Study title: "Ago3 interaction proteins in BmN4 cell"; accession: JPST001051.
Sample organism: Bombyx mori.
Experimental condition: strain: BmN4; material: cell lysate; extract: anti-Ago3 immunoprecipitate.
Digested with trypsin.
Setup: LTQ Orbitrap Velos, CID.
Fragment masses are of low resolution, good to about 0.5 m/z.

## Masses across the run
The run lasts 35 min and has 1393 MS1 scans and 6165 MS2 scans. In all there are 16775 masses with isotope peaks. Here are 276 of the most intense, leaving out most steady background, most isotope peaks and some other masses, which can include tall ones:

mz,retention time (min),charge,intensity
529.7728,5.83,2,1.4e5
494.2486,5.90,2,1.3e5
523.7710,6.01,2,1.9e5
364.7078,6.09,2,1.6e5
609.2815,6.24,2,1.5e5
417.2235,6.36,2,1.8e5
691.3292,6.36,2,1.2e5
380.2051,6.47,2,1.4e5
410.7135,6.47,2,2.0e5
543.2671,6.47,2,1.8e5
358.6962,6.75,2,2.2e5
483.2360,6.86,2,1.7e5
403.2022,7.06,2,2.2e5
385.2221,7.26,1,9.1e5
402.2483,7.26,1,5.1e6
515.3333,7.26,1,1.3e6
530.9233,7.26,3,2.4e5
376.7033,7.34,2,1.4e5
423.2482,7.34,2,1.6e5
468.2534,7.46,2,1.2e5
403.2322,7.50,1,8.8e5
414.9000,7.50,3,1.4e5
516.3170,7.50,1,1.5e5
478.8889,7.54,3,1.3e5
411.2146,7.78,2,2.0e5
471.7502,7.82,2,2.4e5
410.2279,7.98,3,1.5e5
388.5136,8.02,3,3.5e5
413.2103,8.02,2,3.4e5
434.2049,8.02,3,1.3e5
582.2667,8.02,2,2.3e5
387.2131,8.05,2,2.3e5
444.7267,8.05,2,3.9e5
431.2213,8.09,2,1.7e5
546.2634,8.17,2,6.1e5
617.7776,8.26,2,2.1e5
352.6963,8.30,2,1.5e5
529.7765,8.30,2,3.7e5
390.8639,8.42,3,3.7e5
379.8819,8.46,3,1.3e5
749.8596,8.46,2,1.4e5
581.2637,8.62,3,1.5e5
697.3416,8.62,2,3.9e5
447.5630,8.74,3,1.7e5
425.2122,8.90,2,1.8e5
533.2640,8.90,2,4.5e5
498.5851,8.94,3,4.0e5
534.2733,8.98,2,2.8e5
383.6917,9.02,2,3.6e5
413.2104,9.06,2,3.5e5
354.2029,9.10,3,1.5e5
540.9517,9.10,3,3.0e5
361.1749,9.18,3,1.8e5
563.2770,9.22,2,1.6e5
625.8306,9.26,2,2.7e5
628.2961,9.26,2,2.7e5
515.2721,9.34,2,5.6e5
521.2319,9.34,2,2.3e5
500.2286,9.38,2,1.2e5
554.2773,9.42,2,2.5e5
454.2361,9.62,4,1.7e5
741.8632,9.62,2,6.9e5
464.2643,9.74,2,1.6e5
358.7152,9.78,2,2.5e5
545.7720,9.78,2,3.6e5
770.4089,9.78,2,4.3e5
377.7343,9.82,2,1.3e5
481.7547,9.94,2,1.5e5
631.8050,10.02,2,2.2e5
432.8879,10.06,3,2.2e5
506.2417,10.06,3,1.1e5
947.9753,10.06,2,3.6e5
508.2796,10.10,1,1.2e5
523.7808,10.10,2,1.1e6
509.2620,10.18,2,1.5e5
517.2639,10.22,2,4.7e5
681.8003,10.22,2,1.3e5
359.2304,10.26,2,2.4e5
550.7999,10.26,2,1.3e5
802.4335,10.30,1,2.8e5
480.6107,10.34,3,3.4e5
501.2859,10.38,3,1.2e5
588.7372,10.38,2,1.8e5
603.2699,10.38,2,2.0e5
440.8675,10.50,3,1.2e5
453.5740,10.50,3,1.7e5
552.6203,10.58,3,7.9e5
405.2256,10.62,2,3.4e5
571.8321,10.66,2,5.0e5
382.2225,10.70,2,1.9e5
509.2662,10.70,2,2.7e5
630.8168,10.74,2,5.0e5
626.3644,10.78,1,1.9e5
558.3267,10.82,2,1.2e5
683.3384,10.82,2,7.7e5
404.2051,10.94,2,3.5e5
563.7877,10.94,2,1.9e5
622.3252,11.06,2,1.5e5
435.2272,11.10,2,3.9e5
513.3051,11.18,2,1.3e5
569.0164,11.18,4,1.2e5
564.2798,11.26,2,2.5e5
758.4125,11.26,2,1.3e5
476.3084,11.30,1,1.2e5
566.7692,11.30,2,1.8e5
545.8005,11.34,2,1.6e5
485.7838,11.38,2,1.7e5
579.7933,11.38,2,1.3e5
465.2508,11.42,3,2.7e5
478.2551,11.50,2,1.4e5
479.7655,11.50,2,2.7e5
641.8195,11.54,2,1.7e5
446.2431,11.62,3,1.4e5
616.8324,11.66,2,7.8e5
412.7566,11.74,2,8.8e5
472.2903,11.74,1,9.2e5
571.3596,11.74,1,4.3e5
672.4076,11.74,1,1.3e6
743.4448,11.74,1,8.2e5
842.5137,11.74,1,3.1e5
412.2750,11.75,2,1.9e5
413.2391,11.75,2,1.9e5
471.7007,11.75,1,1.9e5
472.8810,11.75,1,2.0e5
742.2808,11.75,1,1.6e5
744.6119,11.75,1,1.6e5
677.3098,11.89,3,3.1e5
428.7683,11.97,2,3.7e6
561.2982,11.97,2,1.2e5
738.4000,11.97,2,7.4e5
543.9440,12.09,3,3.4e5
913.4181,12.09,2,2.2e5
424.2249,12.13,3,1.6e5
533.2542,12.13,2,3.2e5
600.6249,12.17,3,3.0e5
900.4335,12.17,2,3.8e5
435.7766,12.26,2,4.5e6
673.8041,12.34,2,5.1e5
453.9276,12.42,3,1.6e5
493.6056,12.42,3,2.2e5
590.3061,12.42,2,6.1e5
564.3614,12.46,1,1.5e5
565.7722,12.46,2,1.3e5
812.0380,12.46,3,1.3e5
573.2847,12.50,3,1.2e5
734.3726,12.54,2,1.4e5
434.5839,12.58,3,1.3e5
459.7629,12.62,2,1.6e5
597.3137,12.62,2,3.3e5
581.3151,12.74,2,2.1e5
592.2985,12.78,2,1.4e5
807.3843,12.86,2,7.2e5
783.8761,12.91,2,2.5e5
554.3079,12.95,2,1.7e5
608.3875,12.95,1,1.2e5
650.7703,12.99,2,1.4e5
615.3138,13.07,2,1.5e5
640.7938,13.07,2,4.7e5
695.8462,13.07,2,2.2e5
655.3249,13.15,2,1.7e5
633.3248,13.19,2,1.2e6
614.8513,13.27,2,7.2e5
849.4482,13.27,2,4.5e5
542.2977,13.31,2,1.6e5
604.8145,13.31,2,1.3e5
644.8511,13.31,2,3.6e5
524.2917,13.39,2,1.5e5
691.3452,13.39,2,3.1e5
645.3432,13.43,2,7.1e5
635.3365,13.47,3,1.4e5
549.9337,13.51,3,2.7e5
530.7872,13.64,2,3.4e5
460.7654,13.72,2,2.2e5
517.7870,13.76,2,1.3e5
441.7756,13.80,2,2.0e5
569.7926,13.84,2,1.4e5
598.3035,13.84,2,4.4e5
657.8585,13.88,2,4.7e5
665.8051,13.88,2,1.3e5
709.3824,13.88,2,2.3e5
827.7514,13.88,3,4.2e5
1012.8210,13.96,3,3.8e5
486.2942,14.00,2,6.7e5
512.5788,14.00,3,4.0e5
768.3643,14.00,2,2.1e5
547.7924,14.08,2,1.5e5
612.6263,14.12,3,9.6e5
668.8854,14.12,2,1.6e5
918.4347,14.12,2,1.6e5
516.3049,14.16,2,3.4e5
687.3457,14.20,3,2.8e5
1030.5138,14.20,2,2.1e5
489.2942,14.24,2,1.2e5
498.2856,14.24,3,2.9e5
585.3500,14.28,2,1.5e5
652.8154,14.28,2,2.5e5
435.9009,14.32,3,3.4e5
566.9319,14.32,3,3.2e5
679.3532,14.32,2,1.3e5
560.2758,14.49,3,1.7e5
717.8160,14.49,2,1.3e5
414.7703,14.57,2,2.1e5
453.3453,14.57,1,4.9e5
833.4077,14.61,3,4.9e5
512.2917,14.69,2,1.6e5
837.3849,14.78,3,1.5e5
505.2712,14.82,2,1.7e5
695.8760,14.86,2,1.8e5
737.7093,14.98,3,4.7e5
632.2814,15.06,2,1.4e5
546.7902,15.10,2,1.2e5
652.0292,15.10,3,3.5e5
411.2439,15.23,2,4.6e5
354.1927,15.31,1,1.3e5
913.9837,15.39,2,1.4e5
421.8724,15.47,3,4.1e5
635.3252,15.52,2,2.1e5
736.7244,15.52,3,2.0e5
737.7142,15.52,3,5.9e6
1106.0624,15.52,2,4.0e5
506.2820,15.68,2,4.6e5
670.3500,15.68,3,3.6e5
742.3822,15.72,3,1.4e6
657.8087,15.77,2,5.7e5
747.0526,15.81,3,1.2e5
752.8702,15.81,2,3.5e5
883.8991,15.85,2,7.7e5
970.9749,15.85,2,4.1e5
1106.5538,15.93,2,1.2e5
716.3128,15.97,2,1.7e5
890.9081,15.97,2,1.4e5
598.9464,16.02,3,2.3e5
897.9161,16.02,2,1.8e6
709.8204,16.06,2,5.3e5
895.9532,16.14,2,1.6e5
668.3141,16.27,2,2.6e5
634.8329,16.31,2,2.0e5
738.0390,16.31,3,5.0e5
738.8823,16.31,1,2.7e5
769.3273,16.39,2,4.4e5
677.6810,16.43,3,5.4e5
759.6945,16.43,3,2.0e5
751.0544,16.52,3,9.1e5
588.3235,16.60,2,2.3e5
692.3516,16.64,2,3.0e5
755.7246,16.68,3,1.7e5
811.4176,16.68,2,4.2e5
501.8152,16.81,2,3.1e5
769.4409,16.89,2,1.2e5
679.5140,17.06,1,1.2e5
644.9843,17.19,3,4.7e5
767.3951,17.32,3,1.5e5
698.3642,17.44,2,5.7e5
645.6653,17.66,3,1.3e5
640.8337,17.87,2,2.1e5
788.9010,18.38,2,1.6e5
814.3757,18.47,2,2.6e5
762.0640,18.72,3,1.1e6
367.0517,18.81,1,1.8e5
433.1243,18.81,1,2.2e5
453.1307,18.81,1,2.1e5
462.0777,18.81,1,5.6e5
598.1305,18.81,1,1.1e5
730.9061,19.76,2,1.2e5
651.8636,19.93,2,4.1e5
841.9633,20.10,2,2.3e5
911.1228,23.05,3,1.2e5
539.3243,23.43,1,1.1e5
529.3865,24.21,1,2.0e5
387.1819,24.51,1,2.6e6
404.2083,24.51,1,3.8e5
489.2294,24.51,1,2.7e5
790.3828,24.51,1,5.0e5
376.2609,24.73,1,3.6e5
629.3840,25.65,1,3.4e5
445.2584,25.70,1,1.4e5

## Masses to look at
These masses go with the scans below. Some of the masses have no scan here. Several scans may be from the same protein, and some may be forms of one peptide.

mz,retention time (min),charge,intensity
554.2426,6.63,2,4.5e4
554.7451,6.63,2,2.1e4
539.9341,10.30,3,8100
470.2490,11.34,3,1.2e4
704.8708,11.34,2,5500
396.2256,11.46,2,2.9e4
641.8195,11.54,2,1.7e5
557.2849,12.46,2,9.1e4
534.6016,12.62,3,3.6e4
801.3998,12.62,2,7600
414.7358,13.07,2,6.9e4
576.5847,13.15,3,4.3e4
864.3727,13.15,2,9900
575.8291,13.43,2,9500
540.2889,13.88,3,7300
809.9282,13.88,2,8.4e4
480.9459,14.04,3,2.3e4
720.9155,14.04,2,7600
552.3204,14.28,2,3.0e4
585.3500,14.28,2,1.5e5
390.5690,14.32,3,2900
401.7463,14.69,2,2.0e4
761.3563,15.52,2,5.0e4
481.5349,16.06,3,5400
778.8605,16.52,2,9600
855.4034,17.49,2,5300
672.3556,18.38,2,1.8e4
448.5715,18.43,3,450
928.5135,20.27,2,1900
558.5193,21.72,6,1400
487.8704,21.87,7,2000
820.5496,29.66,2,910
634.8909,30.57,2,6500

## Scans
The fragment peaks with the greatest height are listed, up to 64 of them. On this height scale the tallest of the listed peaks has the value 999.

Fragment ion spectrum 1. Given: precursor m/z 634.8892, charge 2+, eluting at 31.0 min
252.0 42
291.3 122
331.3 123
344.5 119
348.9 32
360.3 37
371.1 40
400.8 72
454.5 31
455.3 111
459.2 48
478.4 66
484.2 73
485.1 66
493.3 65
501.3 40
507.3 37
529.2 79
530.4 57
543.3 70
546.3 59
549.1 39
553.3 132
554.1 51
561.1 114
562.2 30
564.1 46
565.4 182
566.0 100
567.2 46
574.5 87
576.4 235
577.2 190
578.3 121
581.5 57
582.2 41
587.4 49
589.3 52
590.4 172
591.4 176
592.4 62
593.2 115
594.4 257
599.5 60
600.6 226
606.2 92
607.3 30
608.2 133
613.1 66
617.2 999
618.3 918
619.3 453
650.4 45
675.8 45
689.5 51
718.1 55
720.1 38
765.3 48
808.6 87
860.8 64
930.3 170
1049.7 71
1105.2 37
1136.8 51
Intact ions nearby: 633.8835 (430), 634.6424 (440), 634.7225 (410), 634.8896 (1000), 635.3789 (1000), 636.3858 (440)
Proposed sequence: none found

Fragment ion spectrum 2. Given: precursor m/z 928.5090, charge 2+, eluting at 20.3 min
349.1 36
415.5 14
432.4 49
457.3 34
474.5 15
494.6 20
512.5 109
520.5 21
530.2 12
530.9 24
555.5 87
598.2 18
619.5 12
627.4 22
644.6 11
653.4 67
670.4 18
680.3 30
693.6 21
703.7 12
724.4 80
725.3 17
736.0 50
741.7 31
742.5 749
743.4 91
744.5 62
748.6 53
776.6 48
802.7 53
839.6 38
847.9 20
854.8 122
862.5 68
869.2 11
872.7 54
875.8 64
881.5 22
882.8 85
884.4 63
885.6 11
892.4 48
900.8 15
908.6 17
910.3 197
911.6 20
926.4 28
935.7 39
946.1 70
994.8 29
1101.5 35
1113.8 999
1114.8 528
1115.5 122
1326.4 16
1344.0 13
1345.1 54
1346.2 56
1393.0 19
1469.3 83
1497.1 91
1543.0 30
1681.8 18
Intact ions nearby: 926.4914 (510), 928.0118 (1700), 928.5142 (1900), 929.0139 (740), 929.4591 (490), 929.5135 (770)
Proposed sequence: ELIRDDPITVMVLGAGR isolated at M+1 (prob. 99%)
Source protein: Protein arginine N-methyltransferase (A0A8R1WIE9)
Interpreted peaks: b4-H2O = 494.6, b4 = 512.5, y6-NH3 = 555.5, b5 = 627.4, b6-H2O = 724.4, y14-H2O 2+ = 741.7, b6 = 742.5, b6 M+1 = 743.4, b13 2+ = 748.6, y8 = 802.7, b7 = 839.6, y16-H2O 2+ = 854.8, b8-NH3 = 935.7, y11 = 1113.8, y11 M+1 = 1114.8

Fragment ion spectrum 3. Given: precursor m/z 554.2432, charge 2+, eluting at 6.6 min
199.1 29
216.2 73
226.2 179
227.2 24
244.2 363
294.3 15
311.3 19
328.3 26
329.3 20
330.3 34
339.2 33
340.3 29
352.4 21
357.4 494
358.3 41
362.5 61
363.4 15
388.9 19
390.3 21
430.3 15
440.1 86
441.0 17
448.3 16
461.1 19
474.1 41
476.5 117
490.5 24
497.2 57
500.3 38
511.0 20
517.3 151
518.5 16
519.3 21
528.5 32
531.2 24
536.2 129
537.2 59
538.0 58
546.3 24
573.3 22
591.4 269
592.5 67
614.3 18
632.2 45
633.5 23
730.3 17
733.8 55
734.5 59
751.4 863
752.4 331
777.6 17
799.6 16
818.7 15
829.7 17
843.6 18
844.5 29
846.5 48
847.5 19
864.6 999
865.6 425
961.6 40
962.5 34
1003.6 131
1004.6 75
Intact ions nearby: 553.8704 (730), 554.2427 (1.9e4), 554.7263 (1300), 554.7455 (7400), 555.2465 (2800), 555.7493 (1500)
Proposed sequence: NELC(+57.02)DNNTK (prob. 99%)
Source protein: Protein arginine N-methyltransferase (A0A8R1WIE9)
Interpreted peaks: a2 = 216.2, b2-H2O = 226.2, b2 = 244.2, b3-H2O = 339.2, b3 = 357.4, b3 M+1 = 358.3, y4 = 476.5, b4-NH3 = 500.3, b4 = 517.3, y5-H2O = 573.3, y5 = 591.4, y5 M+1 = 592.5, b5 = 632.2, y6-NH3 = 734.5, y6 = 751.4, y6 M+1 = 752.4, y7-H2O = 846.5, y7 = 864.6, y7 M+1 = 865.6, b8 = 961.6

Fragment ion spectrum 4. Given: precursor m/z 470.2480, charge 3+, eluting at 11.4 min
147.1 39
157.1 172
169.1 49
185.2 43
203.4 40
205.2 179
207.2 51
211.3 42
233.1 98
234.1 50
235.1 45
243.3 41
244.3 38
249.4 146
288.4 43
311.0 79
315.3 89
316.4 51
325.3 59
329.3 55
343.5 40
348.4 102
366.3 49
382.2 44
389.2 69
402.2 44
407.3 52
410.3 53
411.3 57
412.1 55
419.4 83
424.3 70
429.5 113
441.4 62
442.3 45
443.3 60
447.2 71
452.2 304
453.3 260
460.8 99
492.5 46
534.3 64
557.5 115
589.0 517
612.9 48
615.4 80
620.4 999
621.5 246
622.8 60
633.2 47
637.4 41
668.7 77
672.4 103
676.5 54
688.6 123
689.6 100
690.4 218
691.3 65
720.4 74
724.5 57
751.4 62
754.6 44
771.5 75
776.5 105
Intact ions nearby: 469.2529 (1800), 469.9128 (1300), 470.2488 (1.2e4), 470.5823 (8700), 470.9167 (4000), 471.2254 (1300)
Proposed sequence: TMDVSVGVPAHPAK (prob. 99%)
Source protein: Ribose-phosphate pyrophosphokinase N-terminal domain-containing protein (A0A8R2R3C2)
Interpreted peaks: y1 = 147.1, a2 = 205.2, b2 = 233.1, y3 = 315.3, b3 = 348.4, a4 = 419.4, b4 = 447.2, y4 = 452.2, b5 = 534.3, y12 2+ = 589.0, y6 = 620.4, y6 M+1 = 621.5, b6 = 633.2, b7-H2O = 672.4, b7 = 690.4, b7 M+1 = 691.3, y8 = 776.5

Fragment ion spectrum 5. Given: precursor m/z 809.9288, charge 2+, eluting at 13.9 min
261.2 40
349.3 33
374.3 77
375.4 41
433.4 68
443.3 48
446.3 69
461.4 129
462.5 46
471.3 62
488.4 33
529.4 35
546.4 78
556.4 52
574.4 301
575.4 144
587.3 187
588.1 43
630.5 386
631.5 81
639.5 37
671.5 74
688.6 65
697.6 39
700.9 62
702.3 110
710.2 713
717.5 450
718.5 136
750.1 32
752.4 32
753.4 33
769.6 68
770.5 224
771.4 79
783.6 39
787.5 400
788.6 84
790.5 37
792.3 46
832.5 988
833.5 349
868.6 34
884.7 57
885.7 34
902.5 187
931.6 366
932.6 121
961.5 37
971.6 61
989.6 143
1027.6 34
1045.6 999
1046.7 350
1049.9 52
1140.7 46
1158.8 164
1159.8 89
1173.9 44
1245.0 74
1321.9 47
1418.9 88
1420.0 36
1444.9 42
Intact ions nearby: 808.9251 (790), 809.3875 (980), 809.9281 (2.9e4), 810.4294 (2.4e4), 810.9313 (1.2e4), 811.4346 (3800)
Proposed sequence: LSPYINVDSPSATVR (prob. 99%)
Source protein: Protein arginine N-methyltransferase (A0A8R1WIE9)
Interpreted peaks: a4 = 433.4, b4-H2O = 443.3, y4 = 446.3, b4 = 461.4, b4 M+1 = 462.5, a5 = 546.4, b5-H2O = 556.4, b5 = 574.4, b5 M+1 = 575.4, y6 = 630.5, y6 M+1 = 631.5, b6-NH3 = 671.5, b6 = 688.6, y13 2+ = 710.2, y7 = 717.5, y7 M+1 = 718.5, y14 2+ = 753.4, b7-H2O = 769.6, b7-NH3 = 770.5, b7-NH3 M+1 = 771.4, b7 = 787.5, b7 M+1 = 788.6, y8 = 832.5, y8 M+1 = 833.5, b8-H2O = 884.7, b8-H2O M+1 = 885.7, b8 = 902.5, y9 = 931.6, y9 M+1 = 932.6, a9 = 961.5, b9-H2O = 971.6, b9 = 989.6, y10-H2O = 1027.6, y10 = 1045.6, y10 M+1 = 1046.7, y11-H2O = 1140.7, y11 = 1158.8, y11 M+1 = 1159.8, y13 = 1418.9, y13 M+1 = 1420.0, b14 = 1444.9

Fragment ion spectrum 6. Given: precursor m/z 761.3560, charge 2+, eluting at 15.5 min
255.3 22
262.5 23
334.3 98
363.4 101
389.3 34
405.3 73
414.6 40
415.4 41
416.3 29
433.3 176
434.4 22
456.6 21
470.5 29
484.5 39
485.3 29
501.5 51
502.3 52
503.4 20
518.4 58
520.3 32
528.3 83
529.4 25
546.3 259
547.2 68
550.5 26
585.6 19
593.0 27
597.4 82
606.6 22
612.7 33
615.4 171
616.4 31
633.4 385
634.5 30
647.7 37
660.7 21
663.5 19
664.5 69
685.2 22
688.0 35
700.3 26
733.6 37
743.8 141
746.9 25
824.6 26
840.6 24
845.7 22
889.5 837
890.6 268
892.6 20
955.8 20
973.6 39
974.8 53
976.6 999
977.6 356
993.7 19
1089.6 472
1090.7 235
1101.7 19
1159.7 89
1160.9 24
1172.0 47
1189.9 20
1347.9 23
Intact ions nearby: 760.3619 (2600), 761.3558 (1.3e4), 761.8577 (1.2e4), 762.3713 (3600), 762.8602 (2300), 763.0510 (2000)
Proposed sequence: SDMVLSPQDWTSR (prob. 99%)
Source protein: Protein arginine N-methyltransferase (A0A8R1WIE9)
Interpreted peaks: b3 = 334.3, y3 = 363.4, a4 = 405.3, b4-H2O = 415.4, b4 = 433.3, b4 M+1 = 434.4, a5 = 518.4, b5-H2O = 528.3, b5-H2O M+1 = 529.4, b5 = 546.3, b5 M+1 = 547.2, b6-H2O = 615.4, b6-H2O M+1 = 616.4, b6 = 633.4, b6 M+1 = 634.5, y5 = 664.5, b8-H2O = 840.6, y7 = 889.5, y7 M+1 = 890.6, b9 = 973.6, y8 = 976.6, y8 M+1 = 977.6, y9 = 1089.6, y9 M+1 = 1090.7, b10 = 1159.7, b12 = 1347.9

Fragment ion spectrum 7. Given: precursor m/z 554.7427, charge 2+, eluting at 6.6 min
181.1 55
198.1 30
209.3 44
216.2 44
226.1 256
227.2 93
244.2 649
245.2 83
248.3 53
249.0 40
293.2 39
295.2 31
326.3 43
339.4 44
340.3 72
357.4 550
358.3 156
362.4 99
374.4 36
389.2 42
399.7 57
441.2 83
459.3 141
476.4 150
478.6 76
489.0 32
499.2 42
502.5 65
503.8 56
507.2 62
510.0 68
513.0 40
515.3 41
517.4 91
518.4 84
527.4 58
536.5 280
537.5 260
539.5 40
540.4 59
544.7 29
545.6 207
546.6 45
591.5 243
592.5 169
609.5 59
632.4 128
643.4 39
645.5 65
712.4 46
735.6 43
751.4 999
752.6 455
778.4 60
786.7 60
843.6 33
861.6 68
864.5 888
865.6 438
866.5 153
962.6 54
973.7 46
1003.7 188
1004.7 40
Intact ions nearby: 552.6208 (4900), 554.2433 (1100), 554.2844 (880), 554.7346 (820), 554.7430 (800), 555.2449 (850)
Proposed sequence: NELC(+57.02)DNNTK isolated at M+1 (prob. 99%)
Source protein: Protein arginine N-methyltransferase (A0A8R1WIE9)
Interpreted peaks: a2 = 216.2, b2-H2O = 226.1, b2 = 244.2, y2 = 248.3, b3-H2O = 339.4, b3-NH3 = 340.3, b3 = 357.4, b3 M+1 = 358.3, y3 = 362.4, y4-NH3 = 459.3, y4 = 476.4, b4 = 517.4, parent-H2O 2+ = 545.6, y5 = 591.5, b5 = 632.4, y6 = 751.4, y6 M+1 = 752.6, b7-NH3 = 843.6, y7 = 864.5, y7 M+1 = 865.6

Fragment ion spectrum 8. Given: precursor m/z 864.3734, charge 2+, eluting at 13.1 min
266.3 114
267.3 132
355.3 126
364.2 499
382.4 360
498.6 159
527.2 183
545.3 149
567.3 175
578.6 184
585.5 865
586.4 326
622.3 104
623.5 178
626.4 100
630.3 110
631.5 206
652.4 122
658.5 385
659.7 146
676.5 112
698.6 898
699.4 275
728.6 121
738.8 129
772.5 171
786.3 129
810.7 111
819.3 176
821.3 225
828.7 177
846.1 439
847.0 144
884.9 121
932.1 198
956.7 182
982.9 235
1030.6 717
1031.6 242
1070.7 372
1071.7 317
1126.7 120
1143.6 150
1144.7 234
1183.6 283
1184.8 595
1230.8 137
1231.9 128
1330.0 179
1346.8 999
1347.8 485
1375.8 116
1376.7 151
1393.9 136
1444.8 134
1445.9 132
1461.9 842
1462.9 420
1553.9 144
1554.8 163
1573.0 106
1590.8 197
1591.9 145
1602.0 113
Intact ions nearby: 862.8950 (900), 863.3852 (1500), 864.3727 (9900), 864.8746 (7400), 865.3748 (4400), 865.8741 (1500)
Proposed sequence: HEDYLNEELSYC(+57.02)R (prob. 99%)
Source protein: Protein arginine N-methyltransferase (A0A8R1WIE9)
Interpreted peaks: b2 = 267.3, b3-H2O = 364.2, b3 = 382.4, b4 = 545.3, y4 = 585.5, y4 M+1 = 586.4, b5 = 658.5, b5 M+1 = 659.7, y5 = 698.6, y5 M+1 = 699.4, b6 = 772.5, y7 = 956.7, b8 = 1030.6, b8 M+1 = 1031.6, y8 = 1070.7, y8 M+1 = 1071.7, b9-NH3 = 1126.7, b9 = 1143.6, b10 = 1230.8, b10 M+1 = 1231.9, y10 = 1346.8, y10 M+1 = 1347.8, b11-H2O = 1375.8, b11-NH3 = 1376.7, y11-NH3 = 1444.8, y11-NH3 M+1 = 1445.9, y11 = 1461.9, y11 M+1 = 1462.9, b12 = 1553.9, b12 M+1 = 1554.8, y12 = 1590.8, y12 M+1 = 1591.9

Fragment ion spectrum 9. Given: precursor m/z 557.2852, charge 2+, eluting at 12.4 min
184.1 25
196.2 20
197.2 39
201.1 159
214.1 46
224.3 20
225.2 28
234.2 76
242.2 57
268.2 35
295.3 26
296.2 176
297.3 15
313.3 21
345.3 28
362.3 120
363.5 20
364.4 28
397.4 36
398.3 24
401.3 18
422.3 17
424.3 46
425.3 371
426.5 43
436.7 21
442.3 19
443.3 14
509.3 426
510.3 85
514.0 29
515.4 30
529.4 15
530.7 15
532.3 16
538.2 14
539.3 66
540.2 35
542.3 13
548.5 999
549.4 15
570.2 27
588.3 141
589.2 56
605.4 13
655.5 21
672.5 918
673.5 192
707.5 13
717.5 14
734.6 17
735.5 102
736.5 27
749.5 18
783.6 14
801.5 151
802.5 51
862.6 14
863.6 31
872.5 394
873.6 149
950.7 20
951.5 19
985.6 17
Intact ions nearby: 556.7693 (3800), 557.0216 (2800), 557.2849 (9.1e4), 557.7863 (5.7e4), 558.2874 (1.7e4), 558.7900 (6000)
Proposed sequence: QIAEYFQSK (prob. 99%)
Source protein: Protein arginine N-methyltransferase (A0A8R1WIE9)
Interpreted peaks: a2 = 214.1, b2-NH3 = 225.2, y2 = 234.2, b2 = 242.2, b3-H2O = 295.3, b3-NH3 = 296.2, b3 = 313.3, y3-NH3 = 345.3, y3 = 362.3, y3 M+1 = 363.5, b4-H2O = 424.3, b4-NH3 = 425.3, b4-NH3 M+1 = 426.5, y7 2+ = 436.7, y4 = 509.3, y4 M+1 = 510.3, parent-H2O 2+ = 548.5, b5-NH3 = 588.3, b5-NH3 M+1 = 589.2, y5-NH3 = 655.5, y5 = 672.5, y5 M+1 = 673.5, b6-NH3 = 735.5, b6-NH3 M+1 = 736.5, y6 = 801.5, y6 M+1 = 802.5, b7-NH3 = 863.6, y7 = 872.5, y7 M+1 = 873.6

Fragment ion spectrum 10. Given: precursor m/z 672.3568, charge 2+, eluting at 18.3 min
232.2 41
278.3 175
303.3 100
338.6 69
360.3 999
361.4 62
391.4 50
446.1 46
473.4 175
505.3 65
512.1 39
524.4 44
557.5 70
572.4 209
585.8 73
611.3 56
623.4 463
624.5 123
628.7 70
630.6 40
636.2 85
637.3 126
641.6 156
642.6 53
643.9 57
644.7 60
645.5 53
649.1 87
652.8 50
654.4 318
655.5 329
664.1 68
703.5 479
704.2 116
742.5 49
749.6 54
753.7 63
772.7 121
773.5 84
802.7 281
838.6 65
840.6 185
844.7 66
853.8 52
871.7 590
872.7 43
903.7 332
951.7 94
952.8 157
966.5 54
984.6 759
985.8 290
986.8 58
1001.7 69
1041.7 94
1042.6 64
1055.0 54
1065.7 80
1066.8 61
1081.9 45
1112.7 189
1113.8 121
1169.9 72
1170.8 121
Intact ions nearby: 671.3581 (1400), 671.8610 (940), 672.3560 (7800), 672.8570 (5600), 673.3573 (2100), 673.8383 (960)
Proposed sequence: DDPITVMVLGAGR (prob. 99%)
Source protein: Protein arginine N-methyltransferase (A0A8R1WIE9)
Interpreted peaks: y2 = 232.2, y3 = 303.3, y4 = 360.3, y4 M+1 = 361.4, y5 = 473.4, b5-H2O = 524.4, y11 2+ = 557.5, y6 = 572.4, b6-H2O = 623.4, b6-H2O M+1 = 624.5, y7 = 703.5, y8 = 802.7, b8 = 871.7, b8 M+1 = 872.7, y9 = 903.7, b9 = 984.6, b9 M+1 = 985.8, b10 = 1041.7, b10 M+1 = 1042.6, b11 = 1112.7, y11 = 1113.8

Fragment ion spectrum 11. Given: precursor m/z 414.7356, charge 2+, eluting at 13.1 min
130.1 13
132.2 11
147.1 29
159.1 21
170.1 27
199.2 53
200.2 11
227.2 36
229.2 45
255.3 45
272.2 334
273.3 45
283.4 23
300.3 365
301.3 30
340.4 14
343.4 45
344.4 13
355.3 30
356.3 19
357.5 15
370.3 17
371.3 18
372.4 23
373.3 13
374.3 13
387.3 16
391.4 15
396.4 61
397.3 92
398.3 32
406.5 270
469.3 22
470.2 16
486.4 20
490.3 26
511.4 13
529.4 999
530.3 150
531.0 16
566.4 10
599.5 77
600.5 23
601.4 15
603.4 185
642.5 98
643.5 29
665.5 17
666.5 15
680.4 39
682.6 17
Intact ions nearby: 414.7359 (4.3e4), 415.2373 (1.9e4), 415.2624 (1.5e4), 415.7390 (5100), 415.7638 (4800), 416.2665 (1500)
Proposed sequence: WLGEPVK (prob. 95%)
Source protein: Protein arginine N-methyltransferase (A0A8R1WIE9)
Interpreted peaks: y1 = 147.1, y2-NH3 = 229.2, a2 = 272.2, b2 = 300.3, y3 = 343.4, y5 = 529.4, y5 M+1 = 530.3, y6 = 642.5, y6 M+1 = 643.5

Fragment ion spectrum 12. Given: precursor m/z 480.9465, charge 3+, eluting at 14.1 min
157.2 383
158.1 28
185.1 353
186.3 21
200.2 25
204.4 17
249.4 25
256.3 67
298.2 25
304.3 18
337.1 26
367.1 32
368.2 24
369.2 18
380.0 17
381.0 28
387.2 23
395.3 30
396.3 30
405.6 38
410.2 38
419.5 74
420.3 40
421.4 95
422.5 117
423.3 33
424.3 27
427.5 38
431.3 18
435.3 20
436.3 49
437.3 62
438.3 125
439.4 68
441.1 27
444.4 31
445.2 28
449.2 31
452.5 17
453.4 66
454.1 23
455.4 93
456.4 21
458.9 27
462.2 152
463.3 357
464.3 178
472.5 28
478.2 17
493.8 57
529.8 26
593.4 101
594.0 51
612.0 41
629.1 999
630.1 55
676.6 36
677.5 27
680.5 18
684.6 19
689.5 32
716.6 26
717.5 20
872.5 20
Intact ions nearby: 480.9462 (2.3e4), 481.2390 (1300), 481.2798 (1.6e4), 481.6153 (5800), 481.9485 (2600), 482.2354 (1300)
Proposed sequence: AIAQALIDVQKDR (prob. 98%)
Source protein: Protein arginine N-methyltransferase (A0A8R1WIE9)
Interpreted peaks: a2 or y1-H2O = 157.2, b2 = 185.1, b3 = 256.3, y6 2+ = 381.0, b5-NH3 = 438.3, b5 = 455.4, b5 M+1 = 456.4, y10 2+ = 593.4, y11 2+ = 629.1

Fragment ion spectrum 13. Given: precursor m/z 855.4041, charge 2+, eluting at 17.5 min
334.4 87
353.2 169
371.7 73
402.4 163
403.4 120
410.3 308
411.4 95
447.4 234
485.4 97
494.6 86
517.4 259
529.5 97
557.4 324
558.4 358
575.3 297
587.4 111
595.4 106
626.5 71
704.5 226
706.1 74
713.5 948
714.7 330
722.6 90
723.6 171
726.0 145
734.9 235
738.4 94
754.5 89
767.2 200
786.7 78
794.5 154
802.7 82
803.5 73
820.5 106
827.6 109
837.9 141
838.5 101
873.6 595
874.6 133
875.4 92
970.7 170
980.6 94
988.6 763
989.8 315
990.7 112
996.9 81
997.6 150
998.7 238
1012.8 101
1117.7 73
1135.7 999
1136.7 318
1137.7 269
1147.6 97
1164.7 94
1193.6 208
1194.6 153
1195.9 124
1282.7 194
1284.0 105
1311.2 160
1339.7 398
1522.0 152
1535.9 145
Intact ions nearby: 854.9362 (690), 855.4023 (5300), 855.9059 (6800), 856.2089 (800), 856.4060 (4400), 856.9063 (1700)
Proposed sequence: EIQGFFDC(+57.02)PVDNLR (prob. 99%)
Source protein: Ribose-phosphate pyrophosphokinase N-terminal domain-containing protein (A0A8R2R3C2)
Interpreted peaks: b3-H2O = 353.2, y3 = 402.4, b4-H2O = 410.3, y4 = 517.4, b5-H2O = 557.4, b5-NH3 = 558.4, b5 = 575.3, b6-H2O = 704.5, y6 = 713.5, b6 = 722.6, b7-NH3 = 820.5, y7 = 873.6, y7 M+1 = 874.6, b8-NH3 = 980.6, y8 = 988.6, y8 M+1 = 989.8, b8 = 997.6, y9-H2O = 1117.7, y9 = 1135.7, y9 M+1 = 1136.7, b10 = 1193.6, b10 M+1 = 1194.6, y10 = 1282.7, y11 = 1339.7, b13 = 1535.9

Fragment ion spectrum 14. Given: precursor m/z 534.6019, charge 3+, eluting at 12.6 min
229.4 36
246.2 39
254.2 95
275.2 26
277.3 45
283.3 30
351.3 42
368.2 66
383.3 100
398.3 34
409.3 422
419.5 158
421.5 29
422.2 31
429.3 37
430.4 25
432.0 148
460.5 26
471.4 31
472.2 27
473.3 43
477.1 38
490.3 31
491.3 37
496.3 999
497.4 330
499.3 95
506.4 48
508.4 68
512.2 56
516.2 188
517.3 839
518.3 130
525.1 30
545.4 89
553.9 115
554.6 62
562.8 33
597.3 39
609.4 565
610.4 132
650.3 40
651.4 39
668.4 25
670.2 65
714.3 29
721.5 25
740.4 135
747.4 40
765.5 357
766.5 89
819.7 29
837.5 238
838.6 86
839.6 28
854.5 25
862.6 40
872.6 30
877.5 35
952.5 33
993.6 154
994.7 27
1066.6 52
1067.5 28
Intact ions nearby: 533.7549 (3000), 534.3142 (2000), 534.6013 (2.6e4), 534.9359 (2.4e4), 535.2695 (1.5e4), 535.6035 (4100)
Proposed sequence: RPNPANDPMLSYAR (prob. 99%)
Source protein: Protein arginine N-methyltransferase (A0A8R1WIE9)
Interpreted peaks: y2 = 246.2, b2 = 254.2, b3-NH3 = 351.3, b3 = 368.2, b7 2+ = 383.3, y3 = 409.3, y7 2+ = 419.5, b8 2+ = 432.0, y4 = 496.3, a5 = 508.4, b10 2+ = 553.9, b11 2+ = 597.3, y5 = 609.4, y5 M+1 = 610.4, y6 = 740.4, b7-H2O = 747.4, b7 = 765.5, b7 M+1 = 766.5, y7 = 837.5, y7 M+1 = 838.6, b8 = 862.6, y8 = 952.5, b9 = 993.6, b9 M+1 = 994.7, y9 = 1066.6, y9 M+1 = 1067.5

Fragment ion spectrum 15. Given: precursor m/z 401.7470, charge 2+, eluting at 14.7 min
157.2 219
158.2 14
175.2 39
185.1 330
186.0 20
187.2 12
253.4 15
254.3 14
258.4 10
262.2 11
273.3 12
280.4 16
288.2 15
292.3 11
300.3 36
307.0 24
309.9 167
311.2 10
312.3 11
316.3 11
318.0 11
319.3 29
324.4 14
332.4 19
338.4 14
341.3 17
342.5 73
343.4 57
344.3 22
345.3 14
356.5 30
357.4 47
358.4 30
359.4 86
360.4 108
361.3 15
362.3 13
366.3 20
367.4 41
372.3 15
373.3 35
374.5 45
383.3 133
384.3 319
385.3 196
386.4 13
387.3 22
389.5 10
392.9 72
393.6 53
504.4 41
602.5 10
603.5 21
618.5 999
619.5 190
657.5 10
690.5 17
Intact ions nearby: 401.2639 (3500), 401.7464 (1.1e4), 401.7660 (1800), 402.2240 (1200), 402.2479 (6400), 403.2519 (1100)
Proposed sequence: unassigned

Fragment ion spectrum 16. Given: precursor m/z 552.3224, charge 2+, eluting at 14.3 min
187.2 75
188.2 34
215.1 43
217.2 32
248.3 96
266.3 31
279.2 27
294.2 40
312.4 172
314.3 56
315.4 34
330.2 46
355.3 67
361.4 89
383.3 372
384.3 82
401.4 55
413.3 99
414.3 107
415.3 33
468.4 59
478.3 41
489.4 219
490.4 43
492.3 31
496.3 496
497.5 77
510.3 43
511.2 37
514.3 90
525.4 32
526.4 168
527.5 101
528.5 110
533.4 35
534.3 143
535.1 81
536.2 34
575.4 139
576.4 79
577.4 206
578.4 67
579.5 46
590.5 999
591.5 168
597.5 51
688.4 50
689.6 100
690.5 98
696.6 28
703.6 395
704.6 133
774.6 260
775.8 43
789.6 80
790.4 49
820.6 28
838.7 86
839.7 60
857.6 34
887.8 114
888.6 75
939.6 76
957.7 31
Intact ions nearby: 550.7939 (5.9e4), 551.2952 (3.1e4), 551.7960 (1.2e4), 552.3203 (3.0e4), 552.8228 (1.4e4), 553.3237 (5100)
Proposed sequence: ESLALTQLTK (prob. 99%)
Source protein: HMG box domain-containing protein (A0A8R2M2N1)
Interpreted peaks: b2 = 217.2, y2 = 248.3, b3-H2O = 312.4, b3 = 330.2, y3 = 361.4, b4-H2O = 383.3, b4-H2O M+1 = 384.3, b4 = 401.4, y4 = 489.4, y4 M+1 = 490.4, b5-H2O = 496.3, b5-H2O M+1 = 497.5, b5 = 514.3, y5 = 590.5, y5 M+1 = 591.5, b6-H2O = 597.5, y6 = 703.6, y6 M+1 = 704.6, y7 = 774.6, y7 M+1 = 775.8, y8 = 887.8, y8 M+1 = 888.6, b9-H2O = 939.6

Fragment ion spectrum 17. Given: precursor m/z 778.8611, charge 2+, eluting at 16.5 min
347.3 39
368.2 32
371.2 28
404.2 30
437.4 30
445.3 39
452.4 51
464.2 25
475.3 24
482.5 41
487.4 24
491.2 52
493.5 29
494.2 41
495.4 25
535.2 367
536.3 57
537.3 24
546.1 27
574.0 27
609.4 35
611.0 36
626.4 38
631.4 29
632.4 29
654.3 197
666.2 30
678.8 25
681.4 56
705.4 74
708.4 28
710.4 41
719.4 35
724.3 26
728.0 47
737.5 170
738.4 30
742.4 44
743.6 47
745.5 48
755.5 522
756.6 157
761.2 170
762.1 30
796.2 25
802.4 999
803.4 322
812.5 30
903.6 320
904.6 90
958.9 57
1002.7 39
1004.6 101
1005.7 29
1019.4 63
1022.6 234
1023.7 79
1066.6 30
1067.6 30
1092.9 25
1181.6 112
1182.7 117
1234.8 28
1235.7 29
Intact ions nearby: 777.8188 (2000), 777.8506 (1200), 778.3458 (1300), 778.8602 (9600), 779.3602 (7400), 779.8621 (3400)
Proposed sequence: DLFDYTPGIAC(+57.02)ER (prob. 99%)
Source protein: HMG box domain-containing protein (A0A8R2M2N1)
Interpreted peaks: y3 = 464.2, b4 = 491.2, y4 = 535.2, y4 M+1 = 536.3, a5 = 626.4, y5-NH3 = 631.4, b5 = 654.3, y6 = 705.4, b6-H2O = 737.5, b6-H2O M+1 = 738.4, b6 = 755.5, b6 M+1 = 756.6, y7 = 802.4, y7 M+1 = 803.4, y8 = 903.6, y8 M+1 = 904.6, b9-H2O = 1004.6, b9-H2O M+1 = 1005.7, b9 = 1022.6, b9 M+1 = 1023.7, y9 = 1066.6, y10 = 1181.6, b11-H2O = 1235.7

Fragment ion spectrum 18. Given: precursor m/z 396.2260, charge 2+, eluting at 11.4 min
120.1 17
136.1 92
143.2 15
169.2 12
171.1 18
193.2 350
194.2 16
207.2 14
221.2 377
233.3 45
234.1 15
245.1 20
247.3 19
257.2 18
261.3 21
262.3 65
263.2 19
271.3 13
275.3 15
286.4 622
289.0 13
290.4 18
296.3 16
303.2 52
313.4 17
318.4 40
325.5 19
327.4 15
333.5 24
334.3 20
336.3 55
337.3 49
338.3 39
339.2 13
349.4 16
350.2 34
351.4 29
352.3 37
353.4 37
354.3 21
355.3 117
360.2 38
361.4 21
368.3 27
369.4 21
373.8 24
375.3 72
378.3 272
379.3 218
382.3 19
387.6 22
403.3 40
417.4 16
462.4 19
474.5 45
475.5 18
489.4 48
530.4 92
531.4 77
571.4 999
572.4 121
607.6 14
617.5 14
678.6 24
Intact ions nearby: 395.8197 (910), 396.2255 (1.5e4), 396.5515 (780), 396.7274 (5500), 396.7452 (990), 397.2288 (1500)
Proposed sequence: GYPVLSR (prob. 95%)
Source protein: Protein arginine N-methyltransferase (A0A8R1WIE9)
Interpreted peaks: Imm-Y = 136.1, a2 = 193.2, b2 = 221.2, y2 = 262.3, y5 2+ = 286.4, b3 = 318.4, y3 = 375.3, y4 = 474.5, y4 M+1 = 475.5, b5 = 530.4, y5 = 571.4, y5 M+1 = 572.4

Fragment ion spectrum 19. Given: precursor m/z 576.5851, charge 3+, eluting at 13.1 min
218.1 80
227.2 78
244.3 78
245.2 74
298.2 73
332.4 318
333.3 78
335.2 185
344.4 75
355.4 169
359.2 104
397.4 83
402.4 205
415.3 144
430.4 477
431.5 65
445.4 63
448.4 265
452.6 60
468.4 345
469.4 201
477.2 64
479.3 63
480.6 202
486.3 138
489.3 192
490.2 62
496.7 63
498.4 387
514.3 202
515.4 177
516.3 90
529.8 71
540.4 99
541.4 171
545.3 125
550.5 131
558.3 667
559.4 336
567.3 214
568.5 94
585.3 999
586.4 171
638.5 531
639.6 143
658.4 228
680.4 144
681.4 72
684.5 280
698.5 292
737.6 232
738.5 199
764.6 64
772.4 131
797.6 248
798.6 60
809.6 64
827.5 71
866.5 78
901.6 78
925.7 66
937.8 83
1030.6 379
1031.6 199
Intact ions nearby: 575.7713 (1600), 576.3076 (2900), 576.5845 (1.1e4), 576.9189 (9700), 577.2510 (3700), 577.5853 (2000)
The same neutral mass as scan 8, in a different charge state and at about the same time. Shared peaks include that scan's b4, b5, b6, b8, y4 and y5.
Proposed sequence: HEDYLNEELSYC(+57.02)R (prob. 99%)
Source protein: Protein arginine N-methyltransferase (A0A8R1WIE9)
Interpreted peaks: y2 = 335.2, y3 = 498.4, b4 = 545.3, y4-H2O = 567.3, y4-H2O M+1 = 568.5, y4 = 585.3, y4 M+1 = 586.4, b5 = 658.4, y5-H2O = 680.4, y5-H2O M+1 = 681.4, y5 = 698.5, b6 = 772.4, y6-H2O = 809.6, y6 = 827.5, b7 = 901.6, b8 = 1030.6, b8 M+1 = 1031.6

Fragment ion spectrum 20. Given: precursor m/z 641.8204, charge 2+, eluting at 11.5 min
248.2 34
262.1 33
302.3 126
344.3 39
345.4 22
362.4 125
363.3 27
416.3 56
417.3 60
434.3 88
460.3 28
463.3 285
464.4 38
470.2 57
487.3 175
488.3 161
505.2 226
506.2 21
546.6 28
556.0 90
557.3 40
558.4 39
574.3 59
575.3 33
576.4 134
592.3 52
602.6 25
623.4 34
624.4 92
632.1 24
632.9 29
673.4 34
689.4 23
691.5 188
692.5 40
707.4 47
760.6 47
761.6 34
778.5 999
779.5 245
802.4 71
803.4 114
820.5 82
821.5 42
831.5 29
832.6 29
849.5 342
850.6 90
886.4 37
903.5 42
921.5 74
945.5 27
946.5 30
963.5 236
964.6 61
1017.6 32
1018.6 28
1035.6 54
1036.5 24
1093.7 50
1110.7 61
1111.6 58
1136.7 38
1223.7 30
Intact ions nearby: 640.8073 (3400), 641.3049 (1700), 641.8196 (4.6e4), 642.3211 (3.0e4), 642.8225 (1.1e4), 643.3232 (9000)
Proposed sequence: ATFNASDITNTK (prob. 99%)
Source protein: Protein arginine N-methyltransferase (A0A8R1WIE9)
Interpreted peaks: y2 = 248.2, b3-H2O = 302.3, y3-H2O = 344.3, y3 = 362.4, y3 M+1 = 363.3, b4-H2O = 416.3, b4-NH3 = 417.3, b4 = 434.3, y4 = 463.3, y4 M+1 = 464.4, b5-H2O = 487.3, b5 = 505.2, b5 M+1 = 506.2, y10 2+ = 556.0, b6-H2O = 574.3, y5 = 576.4, b6 = 592.3, parent-H2O 2+ = 632.9, y6-H2O = 673.4, b7-H2O = 689.4, y6 = 691.5, y6 M+1 = 692.5, b7 = 707.4, y7 = 778.5, y7 M+1 = 779.5, b8-H2O = 802.4, b8-NH3 = 803.4, b8 = 820.5, b8 M+1 = 821.5, y8-H2O = 831.5, y8 = 849.5, y8 M+1 = 850.6, b9-H2O = 903.5, b9 = 921.5, y9-H2O = 945.5, y9-NH3 = 946.5, y9 = 963.5, y9 M+1 = 964.6, b10 = 1035.6, b10 M+1 = 1036.5, y10-NH3 = 1093.7, y10 = 1110.7, b11 = 1136.7

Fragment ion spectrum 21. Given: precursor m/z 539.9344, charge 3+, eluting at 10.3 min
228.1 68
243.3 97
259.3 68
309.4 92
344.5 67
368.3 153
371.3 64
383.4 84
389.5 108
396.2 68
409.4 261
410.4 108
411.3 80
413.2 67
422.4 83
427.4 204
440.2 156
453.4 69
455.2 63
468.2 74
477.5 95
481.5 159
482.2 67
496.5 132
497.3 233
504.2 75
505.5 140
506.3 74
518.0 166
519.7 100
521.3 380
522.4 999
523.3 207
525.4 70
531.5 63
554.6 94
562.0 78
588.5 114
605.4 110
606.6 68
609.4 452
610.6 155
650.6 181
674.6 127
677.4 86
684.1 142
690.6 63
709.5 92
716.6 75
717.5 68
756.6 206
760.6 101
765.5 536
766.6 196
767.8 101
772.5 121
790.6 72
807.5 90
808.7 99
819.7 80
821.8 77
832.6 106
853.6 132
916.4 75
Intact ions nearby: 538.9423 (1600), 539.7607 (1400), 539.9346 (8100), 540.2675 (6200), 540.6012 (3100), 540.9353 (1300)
Relative to scan 14, this peptide measures about 16.00 Da heavier. The peaks in common include scan 14's b3, b7, b7 2+, y3 and y5. Moved by the same mass, divided by the ion's charge: that scan's b10 2+ to 562.0, b11 2+ to 605.4, y6 to 756.6, y7 to 853.6, y7 2+ to 427.4.
Proposed sequence: RPNPANDPM(+15.99)LSYAR (prob. 98%)
Source protein: Protein arginine N-methyltransferase (A0A8R1WIE9)
Interpreted peaks: b3 = 368.3, b7 2+ = 383.4, y3 = 409.4, y7 2+ = 427.4, y4 or b9-H2O 2+ = 496.5, b9 2+ = 505.5, b10 2+ = 562.0, b11 2+ = 605.4, y5 = 609.4, y5 M+1 = 610.6, b6 = 650.6, y6 = 756.6, b7 = 765.5, b7 M+1 = 766.6, y7 = 853.6

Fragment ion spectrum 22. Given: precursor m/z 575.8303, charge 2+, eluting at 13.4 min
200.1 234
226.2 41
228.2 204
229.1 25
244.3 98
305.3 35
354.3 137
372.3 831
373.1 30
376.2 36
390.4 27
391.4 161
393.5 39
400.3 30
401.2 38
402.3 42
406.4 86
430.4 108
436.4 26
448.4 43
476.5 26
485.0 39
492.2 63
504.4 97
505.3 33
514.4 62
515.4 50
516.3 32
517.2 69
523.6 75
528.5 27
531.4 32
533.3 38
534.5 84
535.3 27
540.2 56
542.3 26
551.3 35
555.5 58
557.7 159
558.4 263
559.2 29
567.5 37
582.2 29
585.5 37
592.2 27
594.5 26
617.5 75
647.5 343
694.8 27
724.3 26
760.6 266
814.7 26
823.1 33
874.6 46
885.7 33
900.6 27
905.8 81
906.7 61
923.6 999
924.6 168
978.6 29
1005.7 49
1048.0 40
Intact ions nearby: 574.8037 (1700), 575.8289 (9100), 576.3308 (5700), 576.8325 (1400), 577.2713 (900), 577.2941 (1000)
Proposed sequence: NIYIIQTGTK (prob. 99%)
Source protein: Ribose-phosphate pyrophosphokinase N-terminal domain-containing protein (A0A8R2R3C2)
Interpreted peaks: a2 = 200.1, b2 = 228.2, y3 = 305.3, b3 = 391.4, y4 = 406.4, a4 = 476.5, b4 = 504.4, b4 M+1 = 505.3, y5 = 534.5, y5 M+1 = 535.3, b5 = 617.5, y6 = 647.5, y7 = 760.6, b8-H2O = 885.7, y8 = 923.6, y8 M+1 = 924.6

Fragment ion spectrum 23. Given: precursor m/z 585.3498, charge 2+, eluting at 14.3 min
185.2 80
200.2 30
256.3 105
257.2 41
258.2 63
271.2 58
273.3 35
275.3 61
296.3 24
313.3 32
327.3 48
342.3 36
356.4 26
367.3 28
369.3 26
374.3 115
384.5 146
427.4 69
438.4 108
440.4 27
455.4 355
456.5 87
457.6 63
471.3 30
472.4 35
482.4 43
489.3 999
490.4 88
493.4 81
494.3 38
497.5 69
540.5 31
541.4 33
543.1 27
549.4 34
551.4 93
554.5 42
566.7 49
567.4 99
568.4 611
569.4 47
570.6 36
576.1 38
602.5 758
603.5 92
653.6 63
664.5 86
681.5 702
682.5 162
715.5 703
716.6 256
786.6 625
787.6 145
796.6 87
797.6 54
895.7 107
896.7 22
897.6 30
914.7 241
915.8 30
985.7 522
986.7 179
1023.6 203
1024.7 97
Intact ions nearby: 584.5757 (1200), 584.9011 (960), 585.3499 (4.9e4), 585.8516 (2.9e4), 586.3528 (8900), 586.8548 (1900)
Relative to scan 12, the neutral mass is about 271.13 Da lighter. The peaks in common include scan 12's b2, b3 and b5. Shifted by that mass, divided by the ion's charge: scan 12's y11 2+ to 493.4 (y9 2+ here).
Proposed sequence: AIAQALIDVQK (prob. 99%)
Source protein: Protein arginine N-methyltransferase (A0A8R1WIE9)
Interpreted peaks: b2 = 185.2, b3 = 256.3, y2-NH3 = 258.2, y2 = 275.3, b4-NH3 = 367.3, y3 = 374.3, b4 = 384.5, b5-NH3 = 438.4, b5 = 455.4, b5 M+1 = 456.5, y4-H2O = 471.3, y4-NH3 = 472.4, y4 = 489.3, y4 M+1 = 490.4, y9 2+ = 493.4, a6 = 540.5, b6-NH3 = 551.4, b6 = 568.4, b6 M+1 = 569.4, y5 = 602.5, y5 M+1 = 603.5, a7 = 653.6, b7-NH3 = 664.5, b7 = 681.5, b7 M+1 = 682.5, y6 = 715.5, y6 M+1 = 716.6, y7 = 786.6, y7 M+1 = 787.6, b8 = 796.6, b8 M+1 = 797.6, b9 = 895.7, y8-NH3 = 897.6, y8 = 914.7, y8 M+1 = 915.8, y9 = 985.7, y9 M+1 = 986.7, b10 = 1023.6, b10 M+1 = 1024.7

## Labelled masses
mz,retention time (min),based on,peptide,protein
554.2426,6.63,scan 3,NELC(+57.02)DNNTK,Protein arginine N-methyltransferase (A0A8R1WIE9)
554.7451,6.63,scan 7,NELC(+57.02)DNNTK isolated at M+1,Protein arginine N-methyltransferase (A0A8R1WIE9)
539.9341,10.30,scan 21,RPNPANDPM(+15.99)LSYAR,Protein arginine N-methyltransferase (A0A8R1WIE9)
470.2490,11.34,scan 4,TMDVSVGVPAHPAK,Ribose-phosphate pyrophosphokinase N-terminal domain-containing protein (A0A8R2R3C2)
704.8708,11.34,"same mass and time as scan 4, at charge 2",TMDVSVGVPAHPAK,Ribose-phosphate pyrophosphokinase N-terminal domain-containing protein (A0A8R2R3C2)
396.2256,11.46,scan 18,GYPVLSR,Protein arginine N-methyltransferase (A0A8R1WIE9)
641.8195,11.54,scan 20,ATFNASDITNTK,Protein arginine N-methyltransferase (A0A8R1WIE9)
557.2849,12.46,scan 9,QIAEYFQSK,Protein arginine N-methyltransferase (A0A8R1WIE9)
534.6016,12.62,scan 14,RPNPANDPMLSYAR,Protein arginine N-methyltransferase (A0A8R1WIE9)
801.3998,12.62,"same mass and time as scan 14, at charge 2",RPNPANDPMLSYAR,Protein arginine N-methyltransferase (A0A8R1WIE9)
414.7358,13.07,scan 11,WLGEPVK,Protein arginine N-methyltransferase (A0A8R1WIE9)
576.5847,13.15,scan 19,HEDYLNEELSYC(+57.02)R,Protein arginine N-methyltransferase (A0A8R1WIE9)
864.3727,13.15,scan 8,HEDYLNEELSYC(+57.02)R,Protein arginine N-methyltransferase (A0A8R1WIE9)
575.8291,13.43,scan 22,NIYIIQTGTK,Ribose-phosphate pyrophosphokinase N-terminal domain-containing protein (A0A8R2R3C2)
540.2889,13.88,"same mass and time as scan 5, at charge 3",LSPYINVDSPSATVR,Protein arginine N-methyltransferase (A0A8R1WIE9)
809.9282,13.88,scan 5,LSPYINVDSPSATVR,Protein arginine N-methyltransferase (A0A8R1WIE9)
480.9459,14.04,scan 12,AIAQALIDVQKDR,Protein arginine N-methyltransferase (A0A8R1WIE9)
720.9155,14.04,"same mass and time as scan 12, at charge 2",AIAQALIDVQKDR,Protein arginine N-methyltransferase (A0A8R1WIE9)
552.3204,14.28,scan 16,ESLALTQLTK,HMG box domain-containing protein (A0A8R2M2N1)
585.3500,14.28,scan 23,AIAQALIDVQK,Protein arginine N-methyltransferase (A0A8R1WIE9)
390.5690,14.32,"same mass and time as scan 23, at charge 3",AIAQALIDVQK,Protein arginine N-methyltransferase (A0A8R1WIE9)
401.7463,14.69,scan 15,unlabelled,-
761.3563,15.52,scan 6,SDMVLSPQDWTSR,Protein arginine N-methyltransferase (A0A8R1WIE9)
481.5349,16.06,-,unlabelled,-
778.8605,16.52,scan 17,DLFDYTPGIAC(+57.02)ER,HMG box domain-containing protein (A0A8R2M2N1)
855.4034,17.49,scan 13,EIQGFFDC(+57.02)PVDNLR,Ribose-phosphate pyrophosphokinase N-terminal domain-containing protein (A0A8R2R3C2)
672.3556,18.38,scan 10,DDPITVMVLGAGR,Protein arginine N-methyltransferase (A0A8R1WIE9)
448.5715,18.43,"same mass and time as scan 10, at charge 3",DDPITVMVLGAGR,Protein arginine N-methyltransferase (A0A8R1WIE9)
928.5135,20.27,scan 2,ELIRDDPITVMVLGAGR isolated at M+1,Protein arginine N-methyltransferase (A0A8R1WIE9)
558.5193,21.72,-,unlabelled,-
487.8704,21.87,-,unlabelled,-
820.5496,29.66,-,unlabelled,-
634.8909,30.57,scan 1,unlabelled,-

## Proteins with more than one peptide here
- Scans 2, 3, 5, 6, 7, 8, 9, 10, 11, 12, 14, 18, 19, 20, 21 and 23: 13 peptides of Protein arginine N-methyltransferase (A0A8R1WIE9). These scans cover residues 58-70, 75-89, 92-104, 204-210, 225-231, 271-284, 322-334, 338-346, 360-385 and 391-402 of its 672 residues.
- Scans 4, 13 and 22: 3 peptides of Ribose-phosphate pyrophosphokinase N-terminal domain-containing protein (A0A8R2R3C2). These scans cover residues 76-85, 156-169 and 241-254 of its 374 residues.
- Scans 16 and 17: 2 peptides of HMG box domain-containing protein (A0A8R2M2N1). These scans cover residues 270-292 of its 440 residues.